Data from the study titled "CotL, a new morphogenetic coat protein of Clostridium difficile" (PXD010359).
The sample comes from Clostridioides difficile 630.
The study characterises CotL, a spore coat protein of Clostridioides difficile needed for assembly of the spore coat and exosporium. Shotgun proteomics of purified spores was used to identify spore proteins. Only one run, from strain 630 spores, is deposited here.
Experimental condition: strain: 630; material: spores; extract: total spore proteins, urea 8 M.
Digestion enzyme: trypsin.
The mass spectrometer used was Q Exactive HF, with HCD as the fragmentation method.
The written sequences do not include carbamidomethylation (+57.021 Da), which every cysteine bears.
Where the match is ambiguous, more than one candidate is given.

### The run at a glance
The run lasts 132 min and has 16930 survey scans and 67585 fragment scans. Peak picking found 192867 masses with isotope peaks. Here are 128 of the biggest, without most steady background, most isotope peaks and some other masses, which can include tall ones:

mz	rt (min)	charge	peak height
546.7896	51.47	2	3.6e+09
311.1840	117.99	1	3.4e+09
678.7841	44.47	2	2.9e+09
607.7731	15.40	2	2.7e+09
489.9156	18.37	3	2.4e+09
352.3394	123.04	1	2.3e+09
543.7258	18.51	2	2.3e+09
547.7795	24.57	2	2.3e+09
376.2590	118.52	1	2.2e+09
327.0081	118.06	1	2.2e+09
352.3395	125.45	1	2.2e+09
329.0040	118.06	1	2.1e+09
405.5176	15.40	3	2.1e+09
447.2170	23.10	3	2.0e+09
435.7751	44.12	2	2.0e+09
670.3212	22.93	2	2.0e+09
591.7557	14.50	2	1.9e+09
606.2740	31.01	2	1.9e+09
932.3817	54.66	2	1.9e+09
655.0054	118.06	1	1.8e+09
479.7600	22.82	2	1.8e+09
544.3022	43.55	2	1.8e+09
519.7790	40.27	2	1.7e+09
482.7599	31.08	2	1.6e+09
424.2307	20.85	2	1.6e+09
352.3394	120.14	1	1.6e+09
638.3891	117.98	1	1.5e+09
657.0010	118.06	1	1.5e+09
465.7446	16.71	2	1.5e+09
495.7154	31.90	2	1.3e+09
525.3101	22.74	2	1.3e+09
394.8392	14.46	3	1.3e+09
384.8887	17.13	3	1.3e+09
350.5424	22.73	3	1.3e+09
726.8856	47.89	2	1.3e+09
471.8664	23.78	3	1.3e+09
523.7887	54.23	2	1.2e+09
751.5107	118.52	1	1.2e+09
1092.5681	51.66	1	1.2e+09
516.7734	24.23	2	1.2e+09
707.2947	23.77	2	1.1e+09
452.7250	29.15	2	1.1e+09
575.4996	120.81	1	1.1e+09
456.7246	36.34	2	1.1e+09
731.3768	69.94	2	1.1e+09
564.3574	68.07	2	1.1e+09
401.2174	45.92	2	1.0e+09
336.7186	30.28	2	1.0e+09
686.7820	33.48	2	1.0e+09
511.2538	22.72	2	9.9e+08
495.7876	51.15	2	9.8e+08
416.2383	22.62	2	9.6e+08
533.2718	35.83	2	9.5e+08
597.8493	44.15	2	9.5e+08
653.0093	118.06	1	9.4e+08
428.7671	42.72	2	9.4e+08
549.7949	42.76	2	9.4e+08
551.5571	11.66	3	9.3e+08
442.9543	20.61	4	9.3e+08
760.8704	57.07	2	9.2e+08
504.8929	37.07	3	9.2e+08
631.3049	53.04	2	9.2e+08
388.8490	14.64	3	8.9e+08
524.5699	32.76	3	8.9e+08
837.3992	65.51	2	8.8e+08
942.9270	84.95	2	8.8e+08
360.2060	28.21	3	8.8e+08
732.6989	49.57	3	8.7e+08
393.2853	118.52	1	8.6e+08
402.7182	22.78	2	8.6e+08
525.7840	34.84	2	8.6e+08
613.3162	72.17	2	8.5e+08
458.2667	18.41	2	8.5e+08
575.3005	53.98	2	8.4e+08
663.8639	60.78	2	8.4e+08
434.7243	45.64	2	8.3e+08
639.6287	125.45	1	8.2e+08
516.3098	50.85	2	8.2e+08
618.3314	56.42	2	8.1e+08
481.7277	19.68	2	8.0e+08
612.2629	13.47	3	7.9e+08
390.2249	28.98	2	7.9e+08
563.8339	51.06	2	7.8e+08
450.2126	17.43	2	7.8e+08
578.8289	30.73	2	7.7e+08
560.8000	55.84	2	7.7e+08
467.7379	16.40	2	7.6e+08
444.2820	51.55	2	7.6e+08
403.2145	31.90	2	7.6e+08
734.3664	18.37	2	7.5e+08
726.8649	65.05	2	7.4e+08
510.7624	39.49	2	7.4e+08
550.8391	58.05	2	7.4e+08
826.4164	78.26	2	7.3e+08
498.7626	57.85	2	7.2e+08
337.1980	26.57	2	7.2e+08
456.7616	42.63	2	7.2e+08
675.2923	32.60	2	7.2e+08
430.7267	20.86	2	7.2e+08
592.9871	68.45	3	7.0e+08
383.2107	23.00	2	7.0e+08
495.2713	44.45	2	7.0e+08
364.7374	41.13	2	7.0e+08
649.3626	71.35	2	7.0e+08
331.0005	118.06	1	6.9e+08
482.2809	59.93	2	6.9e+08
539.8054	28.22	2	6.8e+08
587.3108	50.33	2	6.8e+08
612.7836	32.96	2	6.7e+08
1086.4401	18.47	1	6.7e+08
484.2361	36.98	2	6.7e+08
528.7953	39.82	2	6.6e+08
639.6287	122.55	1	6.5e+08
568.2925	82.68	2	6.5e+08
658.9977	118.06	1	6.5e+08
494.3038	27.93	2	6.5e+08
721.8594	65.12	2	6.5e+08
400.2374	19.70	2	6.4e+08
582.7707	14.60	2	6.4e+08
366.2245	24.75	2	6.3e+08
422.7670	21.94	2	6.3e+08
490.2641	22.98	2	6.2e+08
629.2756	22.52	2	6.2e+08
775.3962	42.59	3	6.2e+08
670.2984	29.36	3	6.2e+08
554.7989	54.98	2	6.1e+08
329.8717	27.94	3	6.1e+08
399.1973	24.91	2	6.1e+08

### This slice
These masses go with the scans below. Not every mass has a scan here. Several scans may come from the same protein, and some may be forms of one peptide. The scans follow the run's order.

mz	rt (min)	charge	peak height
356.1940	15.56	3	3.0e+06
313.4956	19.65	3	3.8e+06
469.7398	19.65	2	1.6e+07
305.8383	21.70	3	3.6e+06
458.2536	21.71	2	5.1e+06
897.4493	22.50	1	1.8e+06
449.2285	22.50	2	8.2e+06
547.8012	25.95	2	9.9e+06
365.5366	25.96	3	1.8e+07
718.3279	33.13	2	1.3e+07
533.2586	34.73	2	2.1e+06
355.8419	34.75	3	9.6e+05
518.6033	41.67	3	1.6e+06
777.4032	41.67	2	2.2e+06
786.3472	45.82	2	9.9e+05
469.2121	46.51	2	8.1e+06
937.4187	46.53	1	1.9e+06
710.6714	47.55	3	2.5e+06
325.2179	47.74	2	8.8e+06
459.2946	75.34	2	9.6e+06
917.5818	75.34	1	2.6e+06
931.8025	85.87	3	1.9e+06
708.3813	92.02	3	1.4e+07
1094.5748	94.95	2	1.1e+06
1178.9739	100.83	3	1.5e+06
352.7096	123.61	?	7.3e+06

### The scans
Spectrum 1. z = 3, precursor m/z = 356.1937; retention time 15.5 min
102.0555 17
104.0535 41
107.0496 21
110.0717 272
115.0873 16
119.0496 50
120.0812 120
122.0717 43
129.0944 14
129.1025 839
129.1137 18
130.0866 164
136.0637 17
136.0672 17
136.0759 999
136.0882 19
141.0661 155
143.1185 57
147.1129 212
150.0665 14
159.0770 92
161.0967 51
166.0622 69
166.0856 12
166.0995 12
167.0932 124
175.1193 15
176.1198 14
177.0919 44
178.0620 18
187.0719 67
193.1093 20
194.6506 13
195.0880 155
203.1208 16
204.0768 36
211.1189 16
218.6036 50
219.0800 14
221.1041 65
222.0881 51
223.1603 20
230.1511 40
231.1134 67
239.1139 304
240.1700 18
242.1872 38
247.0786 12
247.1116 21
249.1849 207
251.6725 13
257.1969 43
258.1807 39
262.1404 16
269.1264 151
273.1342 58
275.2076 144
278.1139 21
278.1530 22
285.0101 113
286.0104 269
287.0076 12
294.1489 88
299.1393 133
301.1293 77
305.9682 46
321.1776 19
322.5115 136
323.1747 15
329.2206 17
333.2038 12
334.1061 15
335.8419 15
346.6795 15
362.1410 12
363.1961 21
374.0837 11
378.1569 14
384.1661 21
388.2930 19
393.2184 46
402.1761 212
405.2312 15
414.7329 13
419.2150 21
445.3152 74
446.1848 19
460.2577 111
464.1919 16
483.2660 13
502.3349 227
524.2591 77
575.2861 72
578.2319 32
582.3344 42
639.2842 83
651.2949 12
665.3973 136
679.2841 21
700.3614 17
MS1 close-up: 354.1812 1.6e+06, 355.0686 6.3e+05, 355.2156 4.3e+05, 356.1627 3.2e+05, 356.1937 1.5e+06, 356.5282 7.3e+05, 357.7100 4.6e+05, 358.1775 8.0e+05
Ranking: {"THYYGGIKK": "confident"}
Protein: M18 family aminopeptidase (CD630_10720, Q18AS5)
Annotation:
y1 +K: 147.1129
y2 +K: 275.2076
y3 +I: 388.2930
y3²⁺: 194.6506
y4 +G: 445.3152
y4²⁺: 223.1603
y5 +G: 502.3349
y5²⁺: 251.6725
y6 +Y: 665.3973
y6²⁺: 333.2038
y7²⁺ +Y: 414.7329
y8²⁺ +H: 483.2660
y8³⁺: 322.5115
b2 +TH: 239.1139
b3 +Y: 402.1761
b6 +YGG: 679.2841
y1-H2O: 129.1025
y1-NH3: 130.0866
y2-H2O: 257.1969
y2-NH3: 258.1807
b2-H2O: 221.1041
b3-H2O: 384.1661
a2: 211.1189
int YGG: 278.1139
int HYY: 464.1919
imm(H): 110.0717
imm(Y): 136.0759

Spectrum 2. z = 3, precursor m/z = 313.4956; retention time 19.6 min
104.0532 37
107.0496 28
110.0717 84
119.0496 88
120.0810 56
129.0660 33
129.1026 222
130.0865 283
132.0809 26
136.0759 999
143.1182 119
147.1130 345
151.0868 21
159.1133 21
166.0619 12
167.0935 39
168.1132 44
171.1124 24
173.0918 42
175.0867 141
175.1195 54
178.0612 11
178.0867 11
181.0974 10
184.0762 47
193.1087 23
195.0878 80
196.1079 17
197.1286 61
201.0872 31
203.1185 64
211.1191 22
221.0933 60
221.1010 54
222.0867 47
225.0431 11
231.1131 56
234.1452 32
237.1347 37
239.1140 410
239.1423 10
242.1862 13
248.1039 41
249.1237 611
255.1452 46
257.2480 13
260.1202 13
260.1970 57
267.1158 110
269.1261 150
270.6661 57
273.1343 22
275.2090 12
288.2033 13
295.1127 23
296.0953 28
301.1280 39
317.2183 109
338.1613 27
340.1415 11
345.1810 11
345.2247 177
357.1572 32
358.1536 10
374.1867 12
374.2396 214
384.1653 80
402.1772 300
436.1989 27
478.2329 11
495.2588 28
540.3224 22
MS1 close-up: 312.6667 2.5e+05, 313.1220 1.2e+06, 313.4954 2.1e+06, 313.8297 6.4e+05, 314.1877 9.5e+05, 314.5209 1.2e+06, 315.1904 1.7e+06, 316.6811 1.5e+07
Relative to scan 1, this peptide measures about 128.09 Da lighter. Recurring here: that scan's b2, b3 and y1. Shifted by that mass, divided by the ion's charge: that scan's y3 to 260.1970 (y2 here), y4 to 317.2183 (y3 here), y4²⁺ to 159.1133 (y3²⁺ here), y5 to 374.2396 (y4 here).
Ranking: {"THYYGGIK": "confident"}
Protein: M18 family aminopeptidase (CD630_10720, Q18AS5)
Annotation:
y1 +K: 147.1130
y2 +I: 260.1970
y3 +G: 317.2183
y3²⁺: 159.1133
y4 +G: 374.2396
b2 +TH: 239.1140
b3 +Y: 402.1772
b6²⁺ +YGG: 340.1415
y1-H2O: 129.1026
y1-NH3: 130.0865
y2-H2O: 242.1862
b2-H2O: 221.1010
b3-H2O: 384.1653
a2: 211.1191
a3: 374.1867
int GI-CO: 143.1182
int GI: 171.1124
int YG: 221.0933
int HY-CO: 273.1343
int HY: 301.1280
imm(H): 110.0717
imm(Y): 136.0759

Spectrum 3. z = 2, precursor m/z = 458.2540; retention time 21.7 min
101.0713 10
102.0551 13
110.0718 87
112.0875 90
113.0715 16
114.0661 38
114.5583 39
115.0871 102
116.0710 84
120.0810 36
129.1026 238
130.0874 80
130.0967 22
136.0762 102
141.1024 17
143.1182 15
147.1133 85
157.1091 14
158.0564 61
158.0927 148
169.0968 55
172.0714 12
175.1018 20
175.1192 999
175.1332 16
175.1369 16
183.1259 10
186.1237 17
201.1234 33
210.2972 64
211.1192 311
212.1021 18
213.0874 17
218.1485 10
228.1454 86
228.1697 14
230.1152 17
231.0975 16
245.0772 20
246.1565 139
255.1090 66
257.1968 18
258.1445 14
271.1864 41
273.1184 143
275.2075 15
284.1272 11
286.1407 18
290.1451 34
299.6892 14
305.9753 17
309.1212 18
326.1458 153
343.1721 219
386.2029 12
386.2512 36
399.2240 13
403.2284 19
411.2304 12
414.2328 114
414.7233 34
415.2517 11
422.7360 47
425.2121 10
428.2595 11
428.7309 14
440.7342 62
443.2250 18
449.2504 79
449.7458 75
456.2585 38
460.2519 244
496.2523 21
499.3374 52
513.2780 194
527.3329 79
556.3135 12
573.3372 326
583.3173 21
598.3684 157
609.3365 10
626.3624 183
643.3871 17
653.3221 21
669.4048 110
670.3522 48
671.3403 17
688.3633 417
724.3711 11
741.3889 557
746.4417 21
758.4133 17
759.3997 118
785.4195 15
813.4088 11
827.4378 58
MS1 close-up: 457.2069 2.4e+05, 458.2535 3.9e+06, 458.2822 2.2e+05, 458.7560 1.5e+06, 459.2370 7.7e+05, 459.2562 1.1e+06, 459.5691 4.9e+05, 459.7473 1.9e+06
Ranking: {"ARDLGLDR": "confident"}
Protein: M18 family aminopeptidase (CD630_10720, Q18AS5)
Annotation:
y1 +R: 175.1192
y2 +D: 290.1451
y3 +L: 403.2284
y4 +G: 460.2519
y5 +L: 573.3372
y6 +D: 688.3633
y7²⁺ +R: 422.7360
b2 +AR: 228.1454
b3 +D: 343.1721
b4 +L: 456.2585
b5 +G: 513.2780
b6 +L: 626.3624
b7 +D: 741.3889
y1-H2O: 157.1091
y1-NH3: 158.0927
y2-NH3: 273.1184
y3-NH3: 386.2029
y4-NH3: 443.2250
y5-NH3: 556.3135
y6-H2O: 670.3522
y6-NH3: 671.3403
y7-NH3: 827.4378
b2-NH3: 211.1192
b3-NH3: 326.1458
b5-NH3: 496.2523
b6-NH3: 609.3365
a4: 428.2595
a6: 598.3684
parent-H2O²⁺: 449.2504
parent-NH3²⁺: 449.7458
int DLG: 286.1407
int DLGL: 399.2240
imm(R-NH3): 112.0875

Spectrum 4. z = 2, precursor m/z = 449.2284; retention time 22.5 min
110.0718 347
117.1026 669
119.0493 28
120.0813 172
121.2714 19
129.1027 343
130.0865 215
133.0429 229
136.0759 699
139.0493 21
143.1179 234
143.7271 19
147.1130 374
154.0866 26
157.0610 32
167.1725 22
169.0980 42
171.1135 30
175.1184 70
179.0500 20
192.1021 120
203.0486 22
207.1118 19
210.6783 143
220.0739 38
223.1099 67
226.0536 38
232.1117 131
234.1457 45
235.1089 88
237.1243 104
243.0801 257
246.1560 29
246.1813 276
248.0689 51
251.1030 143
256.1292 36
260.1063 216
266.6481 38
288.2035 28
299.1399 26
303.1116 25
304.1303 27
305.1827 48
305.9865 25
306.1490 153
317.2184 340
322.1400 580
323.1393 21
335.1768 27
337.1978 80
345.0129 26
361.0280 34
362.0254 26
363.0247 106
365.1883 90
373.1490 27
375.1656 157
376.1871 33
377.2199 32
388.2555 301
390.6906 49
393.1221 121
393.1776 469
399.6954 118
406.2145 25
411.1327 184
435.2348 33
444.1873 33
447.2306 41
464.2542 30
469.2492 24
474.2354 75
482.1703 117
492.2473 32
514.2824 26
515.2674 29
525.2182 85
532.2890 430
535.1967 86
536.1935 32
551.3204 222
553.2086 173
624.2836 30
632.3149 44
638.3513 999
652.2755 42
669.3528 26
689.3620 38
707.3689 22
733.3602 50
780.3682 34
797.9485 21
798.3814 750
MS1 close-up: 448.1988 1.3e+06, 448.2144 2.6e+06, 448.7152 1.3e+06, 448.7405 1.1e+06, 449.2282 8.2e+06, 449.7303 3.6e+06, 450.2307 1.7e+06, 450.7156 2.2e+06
Ranking: {"VCSYAAVK": "confident"}
Protein: M18 family aminopeptidase (CD630_10720, Q18AS5)
Annotation:
y1 +K: 147.1130
y2 +V: 246.1813
y3 +A: 317.2184
y4 +A: 388.2555
y5 +Y: 551.3204
y6 +S: 638.3513
y7 +C: 798.3814
y7²⁺: 399.6954
b2 +VC: 260.1063
b6: 652.2755
y1-H2O: 129.1027
y1-NH3: 130.0865
y7-H2O: 780.3682
y7-H2O²⁺: 390.6906
a2: 232.1117
a6: 624.2836
int SYA-H2O: 304.1303
int SYA: 322.1400
int CSY-H2O: 393.1221
int SYAA: 393.1776
int CSY: 411.1327
int CSYA: 482.1703
imm(C(cam)): 133.0429
imm(Y): 136.0759

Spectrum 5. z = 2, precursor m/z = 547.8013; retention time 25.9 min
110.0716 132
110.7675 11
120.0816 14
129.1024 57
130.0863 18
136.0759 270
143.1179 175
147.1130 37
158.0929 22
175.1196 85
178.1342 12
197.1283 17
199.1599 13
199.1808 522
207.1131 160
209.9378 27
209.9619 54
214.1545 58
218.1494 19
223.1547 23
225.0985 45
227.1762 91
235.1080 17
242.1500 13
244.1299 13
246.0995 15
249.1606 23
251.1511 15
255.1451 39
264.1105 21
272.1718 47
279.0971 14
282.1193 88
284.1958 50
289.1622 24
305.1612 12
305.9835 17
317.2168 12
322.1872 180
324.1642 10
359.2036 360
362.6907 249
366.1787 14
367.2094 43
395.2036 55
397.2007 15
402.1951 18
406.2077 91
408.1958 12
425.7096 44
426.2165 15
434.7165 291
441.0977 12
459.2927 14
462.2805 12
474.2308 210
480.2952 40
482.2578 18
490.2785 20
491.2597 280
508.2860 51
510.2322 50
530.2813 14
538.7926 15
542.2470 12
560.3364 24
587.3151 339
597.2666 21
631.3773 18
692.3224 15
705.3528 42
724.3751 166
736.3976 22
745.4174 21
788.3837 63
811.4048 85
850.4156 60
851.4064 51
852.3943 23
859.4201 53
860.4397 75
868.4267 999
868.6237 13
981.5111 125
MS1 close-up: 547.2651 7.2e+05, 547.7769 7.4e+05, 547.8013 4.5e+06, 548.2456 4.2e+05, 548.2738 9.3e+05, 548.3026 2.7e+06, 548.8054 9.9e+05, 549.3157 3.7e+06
Ranking: {"IIGSHIDSPR": "confident"}
Protein: M18 family aminopeptidase (CD630_10720, Q18AS5)
Annotation:
y1 +R: 175.1196
y2 +P: 272.1718
y3 +S: 359.2036
y4 +D: 474.2308
y5 +I: 587.3151
y6 +H: 724.3751
y6²⁺: 362.6907
y7 +S: 811.4048
y7²⁺: 406.2077
y8 +G: 868.4267
y8²⁺: 434.7165
y9 +I: 981.5111
y9²⁺: 491.2597
b2 +II: 227.1762
b3 +G: 284.1958
b5 +SH: 508.2860
b7 +ID: 736.3976
y1-NH3: 158.0929
y2-NH3: 255.1451
y7-H2O²⁺: 397.2007
y8-H2O: 850.4156
y8-NH3: 851.4064
y8-H2O²⁺: 425.7096
y9-H2O²⁺: 482.2578
b5-H2O: 490.2785
a2: 199.1808
a5: 480.2952
parent-H2O²⁺: 538.7926
int HI-CO: 223.1547
int SH: 225.0985
int HI: 251.1511
int GSH-H2O: 264.1105
int GSH: 282.1193
int HID: 366.1787
int IGSH: 395.2036
imm(H): 110.0716

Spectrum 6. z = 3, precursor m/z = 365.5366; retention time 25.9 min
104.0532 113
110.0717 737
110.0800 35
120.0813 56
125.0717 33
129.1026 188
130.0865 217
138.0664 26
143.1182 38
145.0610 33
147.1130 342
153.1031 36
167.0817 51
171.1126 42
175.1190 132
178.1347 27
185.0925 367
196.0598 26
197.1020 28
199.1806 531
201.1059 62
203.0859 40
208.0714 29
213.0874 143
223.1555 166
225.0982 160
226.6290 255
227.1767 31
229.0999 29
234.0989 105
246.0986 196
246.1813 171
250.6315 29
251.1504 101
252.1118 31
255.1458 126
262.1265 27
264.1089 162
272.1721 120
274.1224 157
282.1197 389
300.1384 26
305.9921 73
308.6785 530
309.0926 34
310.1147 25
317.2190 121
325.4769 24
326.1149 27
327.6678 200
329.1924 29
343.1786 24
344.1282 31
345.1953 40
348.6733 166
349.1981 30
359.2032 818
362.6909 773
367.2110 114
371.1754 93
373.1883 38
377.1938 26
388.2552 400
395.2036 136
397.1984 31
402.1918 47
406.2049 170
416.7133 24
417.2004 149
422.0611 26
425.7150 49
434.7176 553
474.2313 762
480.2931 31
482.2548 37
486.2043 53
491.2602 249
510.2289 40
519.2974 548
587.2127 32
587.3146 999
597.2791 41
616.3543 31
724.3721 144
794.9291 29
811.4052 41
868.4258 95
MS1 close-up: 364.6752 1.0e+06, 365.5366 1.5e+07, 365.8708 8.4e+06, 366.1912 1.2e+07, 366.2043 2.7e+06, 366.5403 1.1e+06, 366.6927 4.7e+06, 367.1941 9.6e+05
Same neutral mass as scan 5, at another charge and at about the same time. The peaks in common include that scan's y5, y6, y6²⁺, y7, y7²⁺, y8, y8²⁺ and y9²⁺.
Ranking: {"IIGSHIDSPR": "confident"}
Protein: M18 family aminopeptidase (CD630_10720, Q18AS5)
Annotation:
y1 +R: 175.1190
y2 +P: 272.1721
y3 +S: 359.2032
y4 +D: 474.2313
y5 +I: 587.3146
y6 +H: 724.3721
y6²⁺: 362.6909
y7 +S: 811.4052
y7²⁺: 406.2049
y8 +G: 868.4258
y8²⁺: 434.7176
y9²⁺ +I: 491.2602
b2 +II: 227.1767
y2-NH3: 255.1458
y7-H2O²⁺: 397.1984
y8-H2O²⁺: 425.7150
y9-H2O²⁺: 482.2548
a2: 199.1806
int IG-CO: 143.1182
int GS: 145.0610
int SP-H2O: 167.0817
int IG: 171.1126
int SP: 185.0925
int SH-CO: 197.1020
int HI-CO: 223.1555
int SH: 225.0982
int HI: 251.1504
int GSH-H2O: 264.1089
int GSH: 282.1197
int IGSH: 395.2036
imm(H): 110.0717

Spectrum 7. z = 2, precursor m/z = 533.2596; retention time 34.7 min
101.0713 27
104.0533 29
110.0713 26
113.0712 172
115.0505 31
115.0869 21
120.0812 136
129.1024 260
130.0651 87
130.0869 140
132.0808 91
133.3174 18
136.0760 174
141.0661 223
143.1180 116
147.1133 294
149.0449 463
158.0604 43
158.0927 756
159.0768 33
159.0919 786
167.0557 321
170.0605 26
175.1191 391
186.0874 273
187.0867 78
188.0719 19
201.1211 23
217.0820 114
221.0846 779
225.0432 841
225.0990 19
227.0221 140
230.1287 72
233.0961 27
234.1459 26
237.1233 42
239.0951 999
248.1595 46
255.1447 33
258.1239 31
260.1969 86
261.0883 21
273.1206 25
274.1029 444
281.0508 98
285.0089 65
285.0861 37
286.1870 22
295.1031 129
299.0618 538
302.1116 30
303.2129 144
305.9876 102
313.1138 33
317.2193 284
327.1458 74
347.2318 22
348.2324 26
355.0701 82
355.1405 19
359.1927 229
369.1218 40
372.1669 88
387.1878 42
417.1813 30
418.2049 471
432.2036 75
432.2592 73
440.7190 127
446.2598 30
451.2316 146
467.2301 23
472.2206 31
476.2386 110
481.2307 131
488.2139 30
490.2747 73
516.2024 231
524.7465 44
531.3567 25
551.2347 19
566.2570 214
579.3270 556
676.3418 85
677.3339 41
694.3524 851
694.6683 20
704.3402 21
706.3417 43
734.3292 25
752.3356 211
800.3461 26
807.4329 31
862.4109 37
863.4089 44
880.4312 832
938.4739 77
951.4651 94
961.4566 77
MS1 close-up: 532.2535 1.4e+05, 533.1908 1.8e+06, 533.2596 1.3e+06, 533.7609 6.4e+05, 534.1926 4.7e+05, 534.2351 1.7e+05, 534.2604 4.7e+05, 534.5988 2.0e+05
Ranking: {"NAWDFERK": "confident"}
Protein: M18 family aminopeptidase (CD630_10720, Q18AS5)
Annotation:
y1 +K: 147.1133
y2 +R: 303.2129
y3 +E: 432.2592
y4 +F: 579.3270
y5 +D: 694.3524
y6 +W: 880.4312
y6²⁺: 440.7190
y7 +A: 951.4651
y7²⁺: 476.2386
b2 +NA: 186.0874
b3 +W: 372.1669
y1-H2O: 129.1024
y1-NH3: 130.0869
y2-NH3: 286.1870
y5-H2O: 676.3418
y6-NH3: 863.4089
y6-NH3²⁺: 432.2036
y7-H2O²⁺: 467.2301
b3-NH3: 355.1405
a2: 158.0927
parent-NH3²⁺: 524.7465
imm(F): 120.0812
imm(W): 159.0919

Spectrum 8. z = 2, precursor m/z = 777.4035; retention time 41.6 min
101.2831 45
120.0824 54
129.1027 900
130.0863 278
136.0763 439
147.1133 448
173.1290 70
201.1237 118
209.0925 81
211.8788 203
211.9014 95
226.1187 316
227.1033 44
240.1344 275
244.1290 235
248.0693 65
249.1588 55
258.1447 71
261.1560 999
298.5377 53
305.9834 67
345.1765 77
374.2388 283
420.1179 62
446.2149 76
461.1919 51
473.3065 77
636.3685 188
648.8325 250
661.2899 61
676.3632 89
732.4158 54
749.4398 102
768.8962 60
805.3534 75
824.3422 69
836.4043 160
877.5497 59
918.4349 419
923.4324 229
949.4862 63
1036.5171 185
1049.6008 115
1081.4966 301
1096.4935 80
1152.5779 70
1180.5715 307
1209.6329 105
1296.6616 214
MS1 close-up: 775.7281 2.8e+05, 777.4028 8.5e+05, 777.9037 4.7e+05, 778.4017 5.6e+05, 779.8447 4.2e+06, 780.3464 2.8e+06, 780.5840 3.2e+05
Ranking: {"GSISCGDKIYVINK": "confident"}
Protein: M18 family aminopeptidase (CD630_10720, Q18AS5)
Annotation:
y1 +K: 147.1133
y2 +N: 261.1560
y3 +I: 374.2388
y4 +V: 473.3065
y5 +Y: 636.3685
y7 +KI: 877.5497
y9 +GD: 1049.6008
y10 +C: 1209.6329
y11 +S: 1296.6616
y11²⁺: 648.8325
b3 +GSI: 258.1447
b4 +S: 345.1765
b8: 805.3534
b9 +I: 918.4349
b10 +Y: 1081.4966
b11 +V: 1180.5715
y1-H2O: 129.1027
y1-NH3: 130.0863
y2-NH3: 244.1290
b3-H2O: 240.1344
a11: 1152.5779
parent-NH3²⁺: 768.8962
int SI-CO: 173.1290
int SI: 201.1237
int SC: 248.0693
int SCGD: 420.1179
imm(Y): 136.0763

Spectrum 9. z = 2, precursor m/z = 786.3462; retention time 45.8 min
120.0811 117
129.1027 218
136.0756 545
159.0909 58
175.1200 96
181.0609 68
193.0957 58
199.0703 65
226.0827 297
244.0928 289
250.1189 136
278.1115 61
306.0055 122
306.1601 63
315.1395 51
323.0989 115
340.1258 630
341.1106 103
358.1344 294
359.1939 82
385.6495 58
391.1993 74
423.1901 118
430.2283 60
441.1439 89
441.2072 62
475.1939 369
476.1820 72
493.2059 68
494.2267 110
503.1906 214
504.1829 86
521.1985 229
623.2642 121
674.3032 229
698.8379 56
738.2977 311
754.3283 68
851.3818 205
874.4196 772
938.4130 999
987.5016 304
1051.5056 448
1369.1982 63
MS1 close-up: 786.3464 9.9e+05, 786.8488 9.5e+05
Ranking: {"ENNYISIDEAM(+15.99)EK": "confident"}
Protein: M18 family aminopeptidase (CD630_10720, Q18AS5)
Annotation:
y3 +M(+15.99)EK: 423.1901
y4 +A: 494.2267
y5 +E: 623.2642
y6 +D: 738.2977
y7 +I: 851.3818
y8 +S: 938.4130
y9 +I: 1051.5056
b2 +EN: 244.0928
b3 +N: 358.1344
b4 +Y: 521.1985
y1-H2O: 129.1027
y3-CH4SO: 359.1939
y4-CH4SO: 430.2283
y6-CH4SO: 674.3032
y8-CH4SO: 874.4196
y9-CH4SO: 987.5016
b2-H2O: 226.0827
b3-H2O: 340.1258
b3-NH3: 341.1106
b4-H2O: 503.1906
a4: 493.2059
int NY-CO: 250.1189
int NY: 278.1115
int NYI: 391.1993
imm(Y): 136.0756

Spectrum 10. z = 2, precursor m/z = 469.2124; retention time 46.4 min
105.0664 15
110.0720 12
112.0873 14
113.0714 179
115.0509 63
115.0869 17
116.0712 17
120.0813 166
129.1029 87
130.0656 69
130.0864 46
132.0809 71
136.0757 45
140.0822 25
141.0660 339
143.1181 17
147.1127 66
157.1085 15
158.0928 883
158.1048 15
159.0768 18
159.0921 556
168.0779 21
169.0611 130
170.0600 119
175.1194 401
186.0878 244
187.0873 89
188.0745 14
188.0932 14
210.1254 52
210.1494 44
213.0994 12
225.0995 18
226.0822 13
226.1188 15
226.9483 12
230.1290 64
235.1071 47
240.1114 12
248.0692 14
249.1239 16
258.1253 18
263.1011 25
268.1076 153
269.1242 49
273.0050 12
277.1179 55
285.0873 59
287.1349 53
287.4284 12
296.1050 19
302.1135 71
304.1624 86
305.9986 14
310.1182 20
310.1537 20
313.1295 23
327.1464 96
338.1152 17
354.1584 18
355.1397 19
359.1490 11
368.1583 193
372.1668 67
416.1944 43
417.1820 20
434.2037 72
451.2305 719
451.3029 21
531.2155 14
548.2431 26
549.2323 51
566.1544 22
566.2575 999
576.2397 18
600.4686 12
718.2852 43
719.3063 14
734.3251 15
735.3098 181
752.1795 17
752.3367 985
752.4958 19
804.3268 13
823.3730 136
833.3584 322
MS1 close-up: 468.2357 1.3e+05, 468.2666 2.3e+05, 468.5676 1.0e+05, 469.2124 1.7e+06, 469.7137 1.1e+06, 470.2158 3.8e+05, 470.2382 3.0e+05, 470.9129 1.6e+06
Compared with scan 7, the neutral mass is about 128.09 Da lighter. Recurring here: scan 7's b2 and b3. Moved by the same mass: scan 7's y2 to 175.1194 (y1 here), y3 to 304.1624 (y2 here), y4 to 451.2305 (y3 here), y5 to 566.2575 (y4 here), y6 to 752.3367 (y5 here).
Ranking: {"NAWDFER": "confident"}
Protein: M18 family aminopeptidase (CD630_10720, Q18AS5)
Annotation:
y1 +R: 175.1194
y2 +E: 304.1624
y3 +F: 451.2305
y4 +D: 566.2575
y5 +W: 752.3367
y6 +A: 823.3730
b2 +NA: 186.0878
b3 +W: 372.1668
y1-H2O: 157.1085
y2-NH3: 287.1349
y3-NH3: 434.2037
y4-H2O: 548.2431
y4-NH3: 549.2323
y5-H2O: 734.3251
y5-NH3: 735.3098
y5-NH3²⁺: 368.1583
b2-H2O: 168.0779
b2-NH3: 169.0611
b3-H2O: 354.1584
b3-NH3: 355.1397
a2: 158.0928
int AW-CO: 230.1290
int DF-CO: 235.1071
int FE-CO: 249.1239
int AW: 258.1253
int DF: 263.1011
int FE: 277.1179
int WD: 302.1135
imm(R-NH3): 112.0873
imm(F): 120.0813
imm(W): 159.0921

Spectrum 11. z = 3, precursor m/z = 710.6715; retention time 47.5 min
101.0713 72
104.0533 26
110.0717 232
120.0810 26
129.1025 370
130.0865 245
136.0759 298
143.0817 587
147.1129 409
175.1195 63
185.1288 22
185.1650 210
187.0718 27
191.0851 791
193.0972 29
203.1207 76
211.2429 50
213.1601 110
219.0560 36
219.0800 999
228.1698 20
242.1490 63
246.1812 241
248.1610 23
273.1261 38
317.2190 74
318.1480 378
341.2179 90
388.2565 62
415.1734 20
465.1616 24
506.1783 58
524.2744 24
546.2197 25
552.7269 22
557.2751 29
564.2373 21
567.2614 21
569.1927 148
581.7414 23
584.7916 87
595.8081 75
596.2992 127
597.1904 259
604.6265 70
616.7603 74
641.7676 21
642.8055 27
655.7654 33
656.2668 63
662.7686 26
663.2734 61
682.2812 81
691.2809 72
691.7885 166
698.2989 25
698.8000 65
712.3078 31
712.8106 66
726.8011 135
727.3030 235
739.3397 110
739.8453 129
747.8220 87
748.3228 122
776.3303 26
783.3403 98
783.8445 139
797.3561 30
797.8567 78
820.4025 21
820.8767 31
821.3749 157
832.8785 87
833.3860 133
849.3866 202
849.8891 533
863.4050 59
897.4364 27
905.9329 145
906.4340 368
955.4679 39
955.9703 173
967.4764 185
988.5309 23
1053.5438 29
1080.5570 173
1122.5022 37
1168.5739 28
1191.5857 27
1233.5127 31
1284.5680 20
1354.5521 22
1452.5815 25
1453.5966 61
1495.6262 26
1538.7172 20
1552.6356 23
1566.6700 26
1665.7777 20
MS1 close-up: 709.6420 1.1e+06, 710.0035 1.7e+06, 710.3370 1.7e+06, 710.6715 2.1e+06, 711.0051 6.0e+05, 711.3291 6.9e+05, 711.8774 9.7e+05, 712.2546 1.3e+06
Ranking: {"SMVLGYGHDDRVCSYAAVK at M+2": "confident"}
Protein: M18 family aminopeptidase (CD630_10720, Q18AS5)
Annotation:
y1 +K: 147.1129
y2 +V: 246.1812
y3 +A: 317.2190
y4 +A: 388.2565
y8: 897.4364
y9 +R: 1053.5438
y10 +D: 1168.5739
y10²⁺: 584.7916
y13²⁺ +GHD: 739.3397
y14²⁺ +Y: 820.8767
y15²⁺ +G: 849.3866
y16²⁺ +L: 905.9329
y17²⁺ +V: 955.4679
b2 +SM: 219.0800
b3 +V: 318.1480
y1-H2O: 129.1025
y1-NH3: 130.0865
y2-H2O: 228.1698
a2: 191.0851
int AAV: 242.1490
int GYGH: 415.1734
imm(M): 104.0533
imm(H): 110.0717
imm(Y): 136.0759
y13²⁺+i: 739.8453
y14²⁺+i: 821.3749
y15²⁺+i: 849.8891
y16²⁺+i: 906.4340
y17²⁺+i: 955.9703

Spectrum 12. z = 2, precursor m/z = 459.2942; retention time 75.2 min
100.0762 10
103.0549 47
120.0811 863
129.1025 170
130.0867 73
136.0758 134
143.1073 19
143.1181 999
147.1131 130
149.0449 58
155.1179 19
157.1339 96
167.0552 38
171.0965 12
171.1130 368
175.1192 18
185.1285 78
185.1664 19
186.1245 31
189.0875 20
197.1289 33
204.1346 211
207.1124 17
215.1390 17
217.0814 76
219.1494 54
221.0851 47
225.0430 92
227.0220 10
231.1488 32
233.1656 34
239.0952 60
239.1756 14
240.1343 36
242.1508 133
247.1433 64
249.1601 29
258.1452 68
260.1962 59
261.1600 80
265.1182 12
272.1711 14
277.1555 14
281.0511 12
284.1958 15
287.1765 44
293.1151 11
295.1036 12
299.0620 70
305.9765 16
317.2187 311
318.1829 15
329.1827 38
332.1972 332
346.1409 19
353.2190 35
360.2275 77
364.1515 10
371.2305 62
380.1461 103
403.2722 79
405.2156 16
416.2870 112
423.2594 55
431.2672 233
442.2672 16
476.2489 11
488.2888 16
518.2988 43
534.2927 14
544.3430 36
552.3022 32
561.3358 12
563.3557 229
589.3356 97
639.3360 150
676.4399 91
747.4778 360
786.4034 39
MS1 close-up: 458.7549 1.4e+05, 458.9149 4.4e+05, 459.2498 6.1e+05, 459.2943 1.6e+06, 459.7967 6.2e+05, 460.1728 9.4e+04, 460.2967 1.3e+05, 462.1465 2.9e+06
Ranking: {"AVALFVIGK": "confident"}
Protein: M18 family aminopeptidase (CD630_10720, Q18AS5)
Annotation:
y1 +K: 147.1131
y2 +G: 204.1346
y3 +I: 317.2187
y4 +V: 416.2870
y5 +F: 563.3557
y6 +L: 676.4399
y7 +A: 747.4778
b2 +AV: 171.1130
b3 +A: 242.1508
y1-H2O: 129.1025
y1-NH3: 130.0867
y2-H2O: 186.1245
a2: 143.1181
int AL-CO: 157.1339
int AL: 185.1285
int FV-CO: 219.1494
int LF-CO: 233.1656
int FV: 247.1433
int LF: 261.1600
int VAL: 284.1958
int ALF: 332.1972
int LFV: 360.2275
int VALF: 431.2672
imm(F): 120.0811

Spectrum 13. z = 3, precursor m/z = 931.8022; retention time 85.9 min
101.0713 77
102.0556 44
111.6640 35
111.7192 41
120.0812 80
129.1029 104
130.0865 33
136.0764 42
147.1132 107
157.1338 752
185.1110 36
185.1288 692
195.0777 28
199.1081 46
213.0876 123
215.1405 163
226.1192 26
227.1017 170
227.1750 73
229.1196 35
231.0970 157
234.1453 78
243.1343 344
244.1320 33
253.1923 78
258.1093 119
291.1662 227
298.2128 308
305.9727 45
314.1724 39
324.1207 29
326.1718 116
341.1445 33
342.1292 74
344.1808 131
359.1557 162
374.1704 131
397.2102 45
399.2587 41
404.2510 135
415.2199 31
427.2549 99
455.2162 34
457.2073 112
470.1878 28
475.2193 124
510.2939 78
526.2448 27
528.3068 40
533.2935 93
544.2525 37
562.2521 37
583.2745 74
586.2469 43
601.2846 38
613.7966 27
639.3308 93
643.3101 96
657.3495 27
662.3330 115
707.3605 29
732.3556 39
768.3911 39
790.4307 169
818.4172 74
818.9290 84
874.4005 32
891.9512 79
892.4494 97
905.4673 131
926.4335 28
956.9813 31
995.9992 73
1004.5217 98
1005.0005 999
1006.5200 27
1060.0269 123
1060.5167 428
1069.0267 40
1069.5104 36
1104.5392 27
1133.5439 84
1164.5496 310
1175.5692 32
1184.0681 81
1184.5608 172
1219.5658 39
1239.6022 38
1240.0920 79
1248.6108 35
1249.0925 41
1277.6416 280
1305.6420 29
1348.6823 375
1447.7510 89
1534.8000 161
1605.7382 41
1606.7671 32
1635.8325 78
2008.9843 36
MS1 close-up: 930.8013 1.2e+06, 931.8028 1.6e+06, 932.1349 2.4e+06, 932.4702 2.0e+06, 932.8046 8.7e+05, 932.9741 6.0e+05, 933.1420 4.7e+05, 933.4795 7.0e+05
Ranking: {"AILETEQPEFTSVALCVDKEEIGSK": "confident"}
Protein: M18 family aminopeptidase (CD630_10720, Q18AS5)
Annotation:
y1 +K: 147.1132
y2 +S: 234.1453
y3 +G: 291.1662
y4 +I: 404.2510
y5 +E: 533.2935
y6 +E: 662.3330
y7 +K: 790.4307
y8 +D: 905.4673
y9 +V: 1004.5217
y10 +C: 1164.5496
y11 +L: 1277.6416
y11²⁺: 639.3308
y12 +A: 1348.6823
y13 +V: 1447.7510
y14 +S: 1534.8000
y15 +T: 1635.8325
y15²⁺: 818.4172
y16²⁺ +F: 891.9512
y18 +PE: 2008.9843
y18²⁺: 1005.0005
y19²⁺ +Q: 1069.0267
y20²⁺ +E: 1133.5439
y21²⁺ +T: 1184.0681
y22²⁺ +E: 1248.6108
b2 +AI: 185.1288
b3 +L: 298.2128
b4 +E: 427.2549
b5 +T: 528.3068
b6 +E: 657.3495
y1-H2O: 129.1029
y1-NH3: 130.0865
y18-H2O²⁺: 995.9992
y19-H2O²⁺: 1060.0269
y19-NH3²⁺: 1060.5167
y21-NH3²⁺: 1175.5692
y22-H2O²⁺: 1239.6022
y22-NH3²⁺: 1240.0920
b5-H2O: 510.2939
a2: 157.1338
a4: 399.2587
int PE-CO: 199.1081
int ET-H2O: 213.0876
int LE-CO: 215.1405
int QP: 226.1192
int PE: 227.1017
int IL: 227.1750
int ET: 231.0970
int LE: 243.1343
int EQ: 258.1093
int LET-H2O: 326.1718
int TEQ-H2O: 341.1445
int LET: 344.1808
int TEQ: 359.1557
int PEF: 374.1704
int PEFT: 475.2193
int PEFTS: 562.2521
imm(Q): 101.0713
imm(E): 102.0556
imm(F): 120.0812
y16²⁺+i: 892.4494
y21²⁺+i: 1184.5608

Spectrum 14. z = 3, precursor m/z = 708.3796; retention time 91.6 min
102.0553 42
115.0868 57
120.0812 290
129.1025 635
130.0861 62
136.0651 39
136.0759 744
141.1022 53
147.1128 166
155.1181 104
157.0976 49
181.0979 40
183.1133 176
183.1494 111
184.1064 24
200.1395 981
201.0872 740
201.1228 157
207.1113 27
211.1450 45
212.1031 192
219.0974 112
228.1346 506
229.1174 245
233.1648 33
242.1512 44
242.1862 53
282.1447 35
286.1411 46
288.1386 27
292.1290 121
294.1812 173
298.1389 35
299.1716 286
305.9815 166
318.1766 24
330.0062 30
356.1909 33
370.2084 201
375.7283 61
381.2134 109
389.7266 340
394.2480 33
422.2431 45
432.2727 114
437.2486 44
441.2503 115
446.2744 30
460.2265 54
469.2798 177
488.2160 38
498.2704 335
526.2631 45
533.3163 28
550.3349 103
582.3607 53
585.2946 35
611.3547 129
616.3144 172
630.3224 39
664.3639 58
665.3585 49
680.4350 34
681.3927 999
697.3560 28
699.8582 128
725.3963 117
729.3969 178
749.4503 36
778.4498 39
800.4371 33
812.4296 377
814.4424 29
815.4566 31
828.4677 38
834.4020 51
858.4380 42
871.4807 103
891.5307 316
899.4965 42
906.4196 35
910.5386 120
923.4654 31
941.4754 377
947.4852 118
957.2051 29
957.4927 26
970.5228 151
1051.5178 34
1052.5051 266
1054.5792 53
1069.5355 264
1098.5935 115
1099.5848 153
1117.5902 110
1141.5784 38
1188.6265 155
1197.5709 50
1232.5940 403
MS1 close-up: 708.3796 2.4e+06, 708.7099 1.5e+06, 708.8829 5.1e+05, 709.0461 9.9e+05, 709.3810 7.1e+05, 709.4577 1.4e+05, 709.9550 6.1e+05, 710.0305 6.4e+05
Ranking: {"LDLKPNPLYQESNLGFFK": "confident"}
Protein: M18 family aminopeptidase (CD630_10720, Q18AS5)
Annotation:
y1 +K: 147.1128
y2 +F: 294.1812
y3 +F: 441.2503
y4 +G: 498.2704
y5 +L: 611.3547
y6 +N: 725.3963
y7 +S: 812.4296
y8 +E: 941.4754
y9 +Q: 1069.5355
y10 +Y: 1232.5940
b2 +LD: 229.1174
b6: 681.3927
b7 +P: 778.4498
b7²⁺: 389.7266
b8 +L: 891.5307
y1-H2O: 129.1025
y1-NH3: 130.0861
y8-H2O: 923.4654
y9-H2O: 1051.5178
y9-NH3: 1052.5051
y9-H2O²⁺: 526.2631
b6-NH3: 664.3639
b7-NH3²⁺: 381.2134
a2: 201.1228
int PL-CO: 183.1494
int PN-CO: 184.1064
int NL-CO: 200.1395
int PL: 211.1450
int PN: 212.1031
int NL: 228.1346
int LK: 242.1862
int YQ: 292.1290
int PNPL: 422.2431
int KPNP: 437.2486
imm(E): 102.0553
imm(F): 120.0812
imm(Y): 136.0759

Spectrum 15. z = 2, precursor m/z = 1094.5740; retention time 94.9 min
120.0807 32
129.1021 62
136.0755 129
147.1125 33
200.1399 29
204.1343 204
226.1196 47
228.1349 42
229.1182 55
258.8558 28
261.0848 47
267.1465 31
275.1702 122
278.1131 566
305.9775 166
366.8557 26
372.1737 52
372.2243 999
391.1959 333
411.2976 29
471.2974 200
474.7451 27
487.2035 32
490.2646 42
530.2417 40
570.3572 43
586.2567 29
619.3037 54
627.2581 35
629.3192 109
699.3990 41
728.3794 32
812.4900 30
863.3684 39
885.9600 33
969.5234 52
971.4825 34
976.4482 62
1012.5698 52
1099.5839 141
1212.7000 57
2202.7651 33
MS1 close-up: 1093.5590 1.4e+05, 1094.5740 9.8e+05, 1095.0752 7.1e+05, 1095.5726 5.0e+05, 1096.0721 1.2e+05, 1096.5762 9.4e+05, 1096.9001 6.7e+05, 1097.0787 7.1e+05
Ranking: {"YNIVEEDLLSAEIEVVPAGK": "confident"}
Protein: M18 family aminopeptidase (CD630_10720, Q18AS5)
Annotation:
y1 +K: 147.1125
y2 +G: 204.1343
y3 +A: 275.1702
y4 +P: 372.2243
y5 +V: 471.2974
y6 +V: 570.3572
y7 +E: 699.3990
y8 +I: 812.4900
y10 +AE: 1012.5698
y11 +S: 1099.5839
y12 +L: 1212.7000
b2 +YN: 278.1131
b3 +I: 391.1959
b4 +V: 490.2646
b5 +E: 619.3037
b7 +ED: 863.3684
b8 +L: 976.4482
y1-H2O: 129.1021
b2-NH3: 261.0848
int NI-CO: 200.1399
int PAG: 226.1196
int NI: 228.1349
int VE: 229.1182
int EIE: 372.1737
int EEDL: 487.2035
imm(Y): 136.0755

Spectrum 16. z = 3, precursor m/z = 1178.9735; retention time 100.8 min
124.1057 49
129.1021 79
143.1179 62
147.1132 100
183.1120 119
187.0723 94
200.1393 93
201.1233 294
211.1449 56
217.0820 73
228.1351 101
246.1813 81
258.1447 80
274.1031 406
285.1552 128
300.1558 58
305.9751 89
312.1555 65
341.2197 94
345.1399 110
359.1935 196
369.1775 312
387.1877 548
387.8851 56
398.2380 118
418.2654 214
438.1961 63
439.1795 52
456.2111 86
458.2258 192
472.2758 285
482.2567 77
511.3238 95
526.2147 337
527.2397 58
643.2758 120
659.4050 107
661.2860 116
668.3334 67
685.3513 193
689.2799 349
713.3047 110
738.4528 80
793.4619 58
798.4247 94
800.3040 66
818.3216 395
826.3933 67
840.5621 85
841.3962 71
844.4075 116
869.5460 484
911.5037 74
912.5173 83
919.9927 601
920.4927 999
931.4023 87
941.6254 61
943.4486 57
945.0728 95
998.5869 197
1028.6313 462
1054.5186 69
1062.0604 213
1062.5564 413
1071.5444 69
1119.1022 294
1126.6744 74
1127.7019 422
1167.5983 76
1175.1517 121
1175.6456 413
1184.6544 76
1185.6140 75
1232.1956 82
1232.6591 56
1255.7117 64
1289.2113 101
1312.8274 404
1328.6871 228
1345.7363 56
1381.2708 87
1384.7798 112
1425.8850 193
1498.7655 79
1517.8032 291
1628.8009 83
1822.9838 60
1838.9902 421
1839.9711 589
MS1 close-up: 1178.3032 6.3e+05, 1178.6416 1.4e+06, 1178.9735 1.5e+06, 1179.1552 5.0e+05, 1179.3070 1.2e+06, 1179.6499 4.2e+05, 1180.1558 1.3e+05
Ranking: {"LSEGISGEALNILIGN(+0.98)IPLEDEEKEPITANILK at M+1": "fairly confident"}
Protein: M18 family aminopeptidase (CD630_10720, Q18AS5)
Annotation:
y1 +K: 147.1132
y6: 659.4050
y8 +PI: 869.5460
y9 +E: 998.5869
y10 +K: 1126.6744
y11 +E: 1255.7117
y12 +E: 1384.7798
y16: 1838.9902
y16²⁺: 919.9927
y19²⁺ +GN(+0.98)I: 1062.5564
y20²⁺ +I: 1119.1022
y21²⁺ +L: 1175.6456
y22²⁺ +I: 1232.1956
y23²⁺ +N: 1289.2113
y24²⁺ +L: 1345.7363
y25²⁺ +A: 1381.2708
y28²⁺ +SGE: 1517.8032
b2 +LS: 201.1233
b4 +EG: 387.1877
b9: 844.4075
b11 +LN: 1071.5444
y1-H2O: 129.1021
b2-H2O: 183.1120
b3-H2O: 312.1555
b4-H2O: 369.1775
b5-H2O: 482.2567
b9-H2O: 826.3933
b11-NH3: 1054.5186
b12-NH3: 1167.5983
a4: 359.1935
int GIS: 258.1447
int SEG: 274.1031
int EGI: 300.1558
int LNI: 341.2197
int SGEA: 345.1399
int PLEDEE: 713.3047
y16²⁺+i: 920.4927

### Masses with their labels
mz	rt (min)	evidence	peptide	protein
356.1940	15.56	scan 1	THYYGGIKK	M18 family aminopeptidase (Q18AS5)
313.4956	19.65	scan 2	THYYGGIK	M18 family aminopeptidase (Q18AS5)
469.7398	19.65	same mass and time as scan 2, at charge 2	THYYGGIK	M18 family aminopeptidase (Q18AS5)
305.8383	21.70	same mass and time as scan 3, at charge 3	ARDLGLDR	M18 family aminopeptidase (Q18AS5)
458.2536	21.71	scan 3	ARDLGLDR	M18 family aminopeptidase (Q18AS5)
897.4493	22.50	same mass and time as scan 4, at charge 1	VCSYAAVK	M18 family aminopeptidase (Q18AS5)
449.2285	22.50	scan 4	VCSYAAVK	M18 family aminopeptidase (Q18AS5)
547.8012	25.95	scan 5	IIGSHIDSPR	M18 family aminopeptidase (Q18AS5)
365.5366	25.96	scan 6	IIGSHIDSPR	M18 family aminopeptidase (Q18AS5)
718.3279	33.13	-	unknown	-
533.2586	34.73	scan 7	NAWDFERK	M18 family aminopeptidase (Q18AS5)
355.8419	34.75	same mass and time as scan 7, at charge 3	NAWDFERK	M18 family aminopeptidase (Q18AS5)
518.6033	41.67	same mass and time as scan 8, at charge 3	GSISCGDKIYVINK	M18 family aminopeptidase (Q18AS5)
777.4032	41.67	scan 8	GSISCGDKIYVINK	M18 family aminopeptidase (Q18AS5)
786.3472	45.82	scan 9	ENNYISIDEAM(+15.99)EK	M18 family aminopeptidase (Q18AS5)
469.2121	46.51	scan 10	NAWDFER	M18 family aminopeptidase (Q18AS5)
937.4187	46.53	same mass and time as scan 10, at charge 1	NAWDFER	M18 family aminopeptidase (Q18AS5)
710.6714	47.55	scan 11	SMVLGYGHDDRVCSYAAVK at M+2	M18 family aminopeptidase (Q18AS5)
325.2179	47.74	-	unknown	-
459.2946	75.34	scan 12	AVALFVIGK	M18 family aminopeptidase (Q18AS5)
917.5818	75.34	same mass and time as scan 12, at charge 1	AVALFVIGK	M18 family aminopeptidase (Q18AS5)
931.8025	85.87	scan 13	AILETEQPEFTSVALCVDKEEIGSK	M18 family aminopeptidase (Q18AS5)
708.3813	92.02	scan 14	LDLKPNPLYQESNLGFFK	M18 family aminopeptidase (Q18AS5)
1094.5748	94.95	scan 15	YNIVEEDLLSAEIEVVPAGK	M18 family aminopeptidase (Q18AS5)
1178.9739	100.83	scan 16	LSEGISGEALNILIGN(+0.98)IPLEDEEKEPITANILK at M+1	M18 family aminopeptidase (Q18AS5)
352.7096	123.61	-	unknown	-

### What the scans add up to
- Scans 1, 2, 3, 4, 5, 6, 7, 8, 9, 10, 11, 12, 13, 14, 15 and 16: 15 peptides of M18 family aminopeptidase (CD630_10720, Q18AS5). These scans cover residues 9-16, 53-79, 82-90, 99-135, 188-220 and 226-297 of its 464 residues.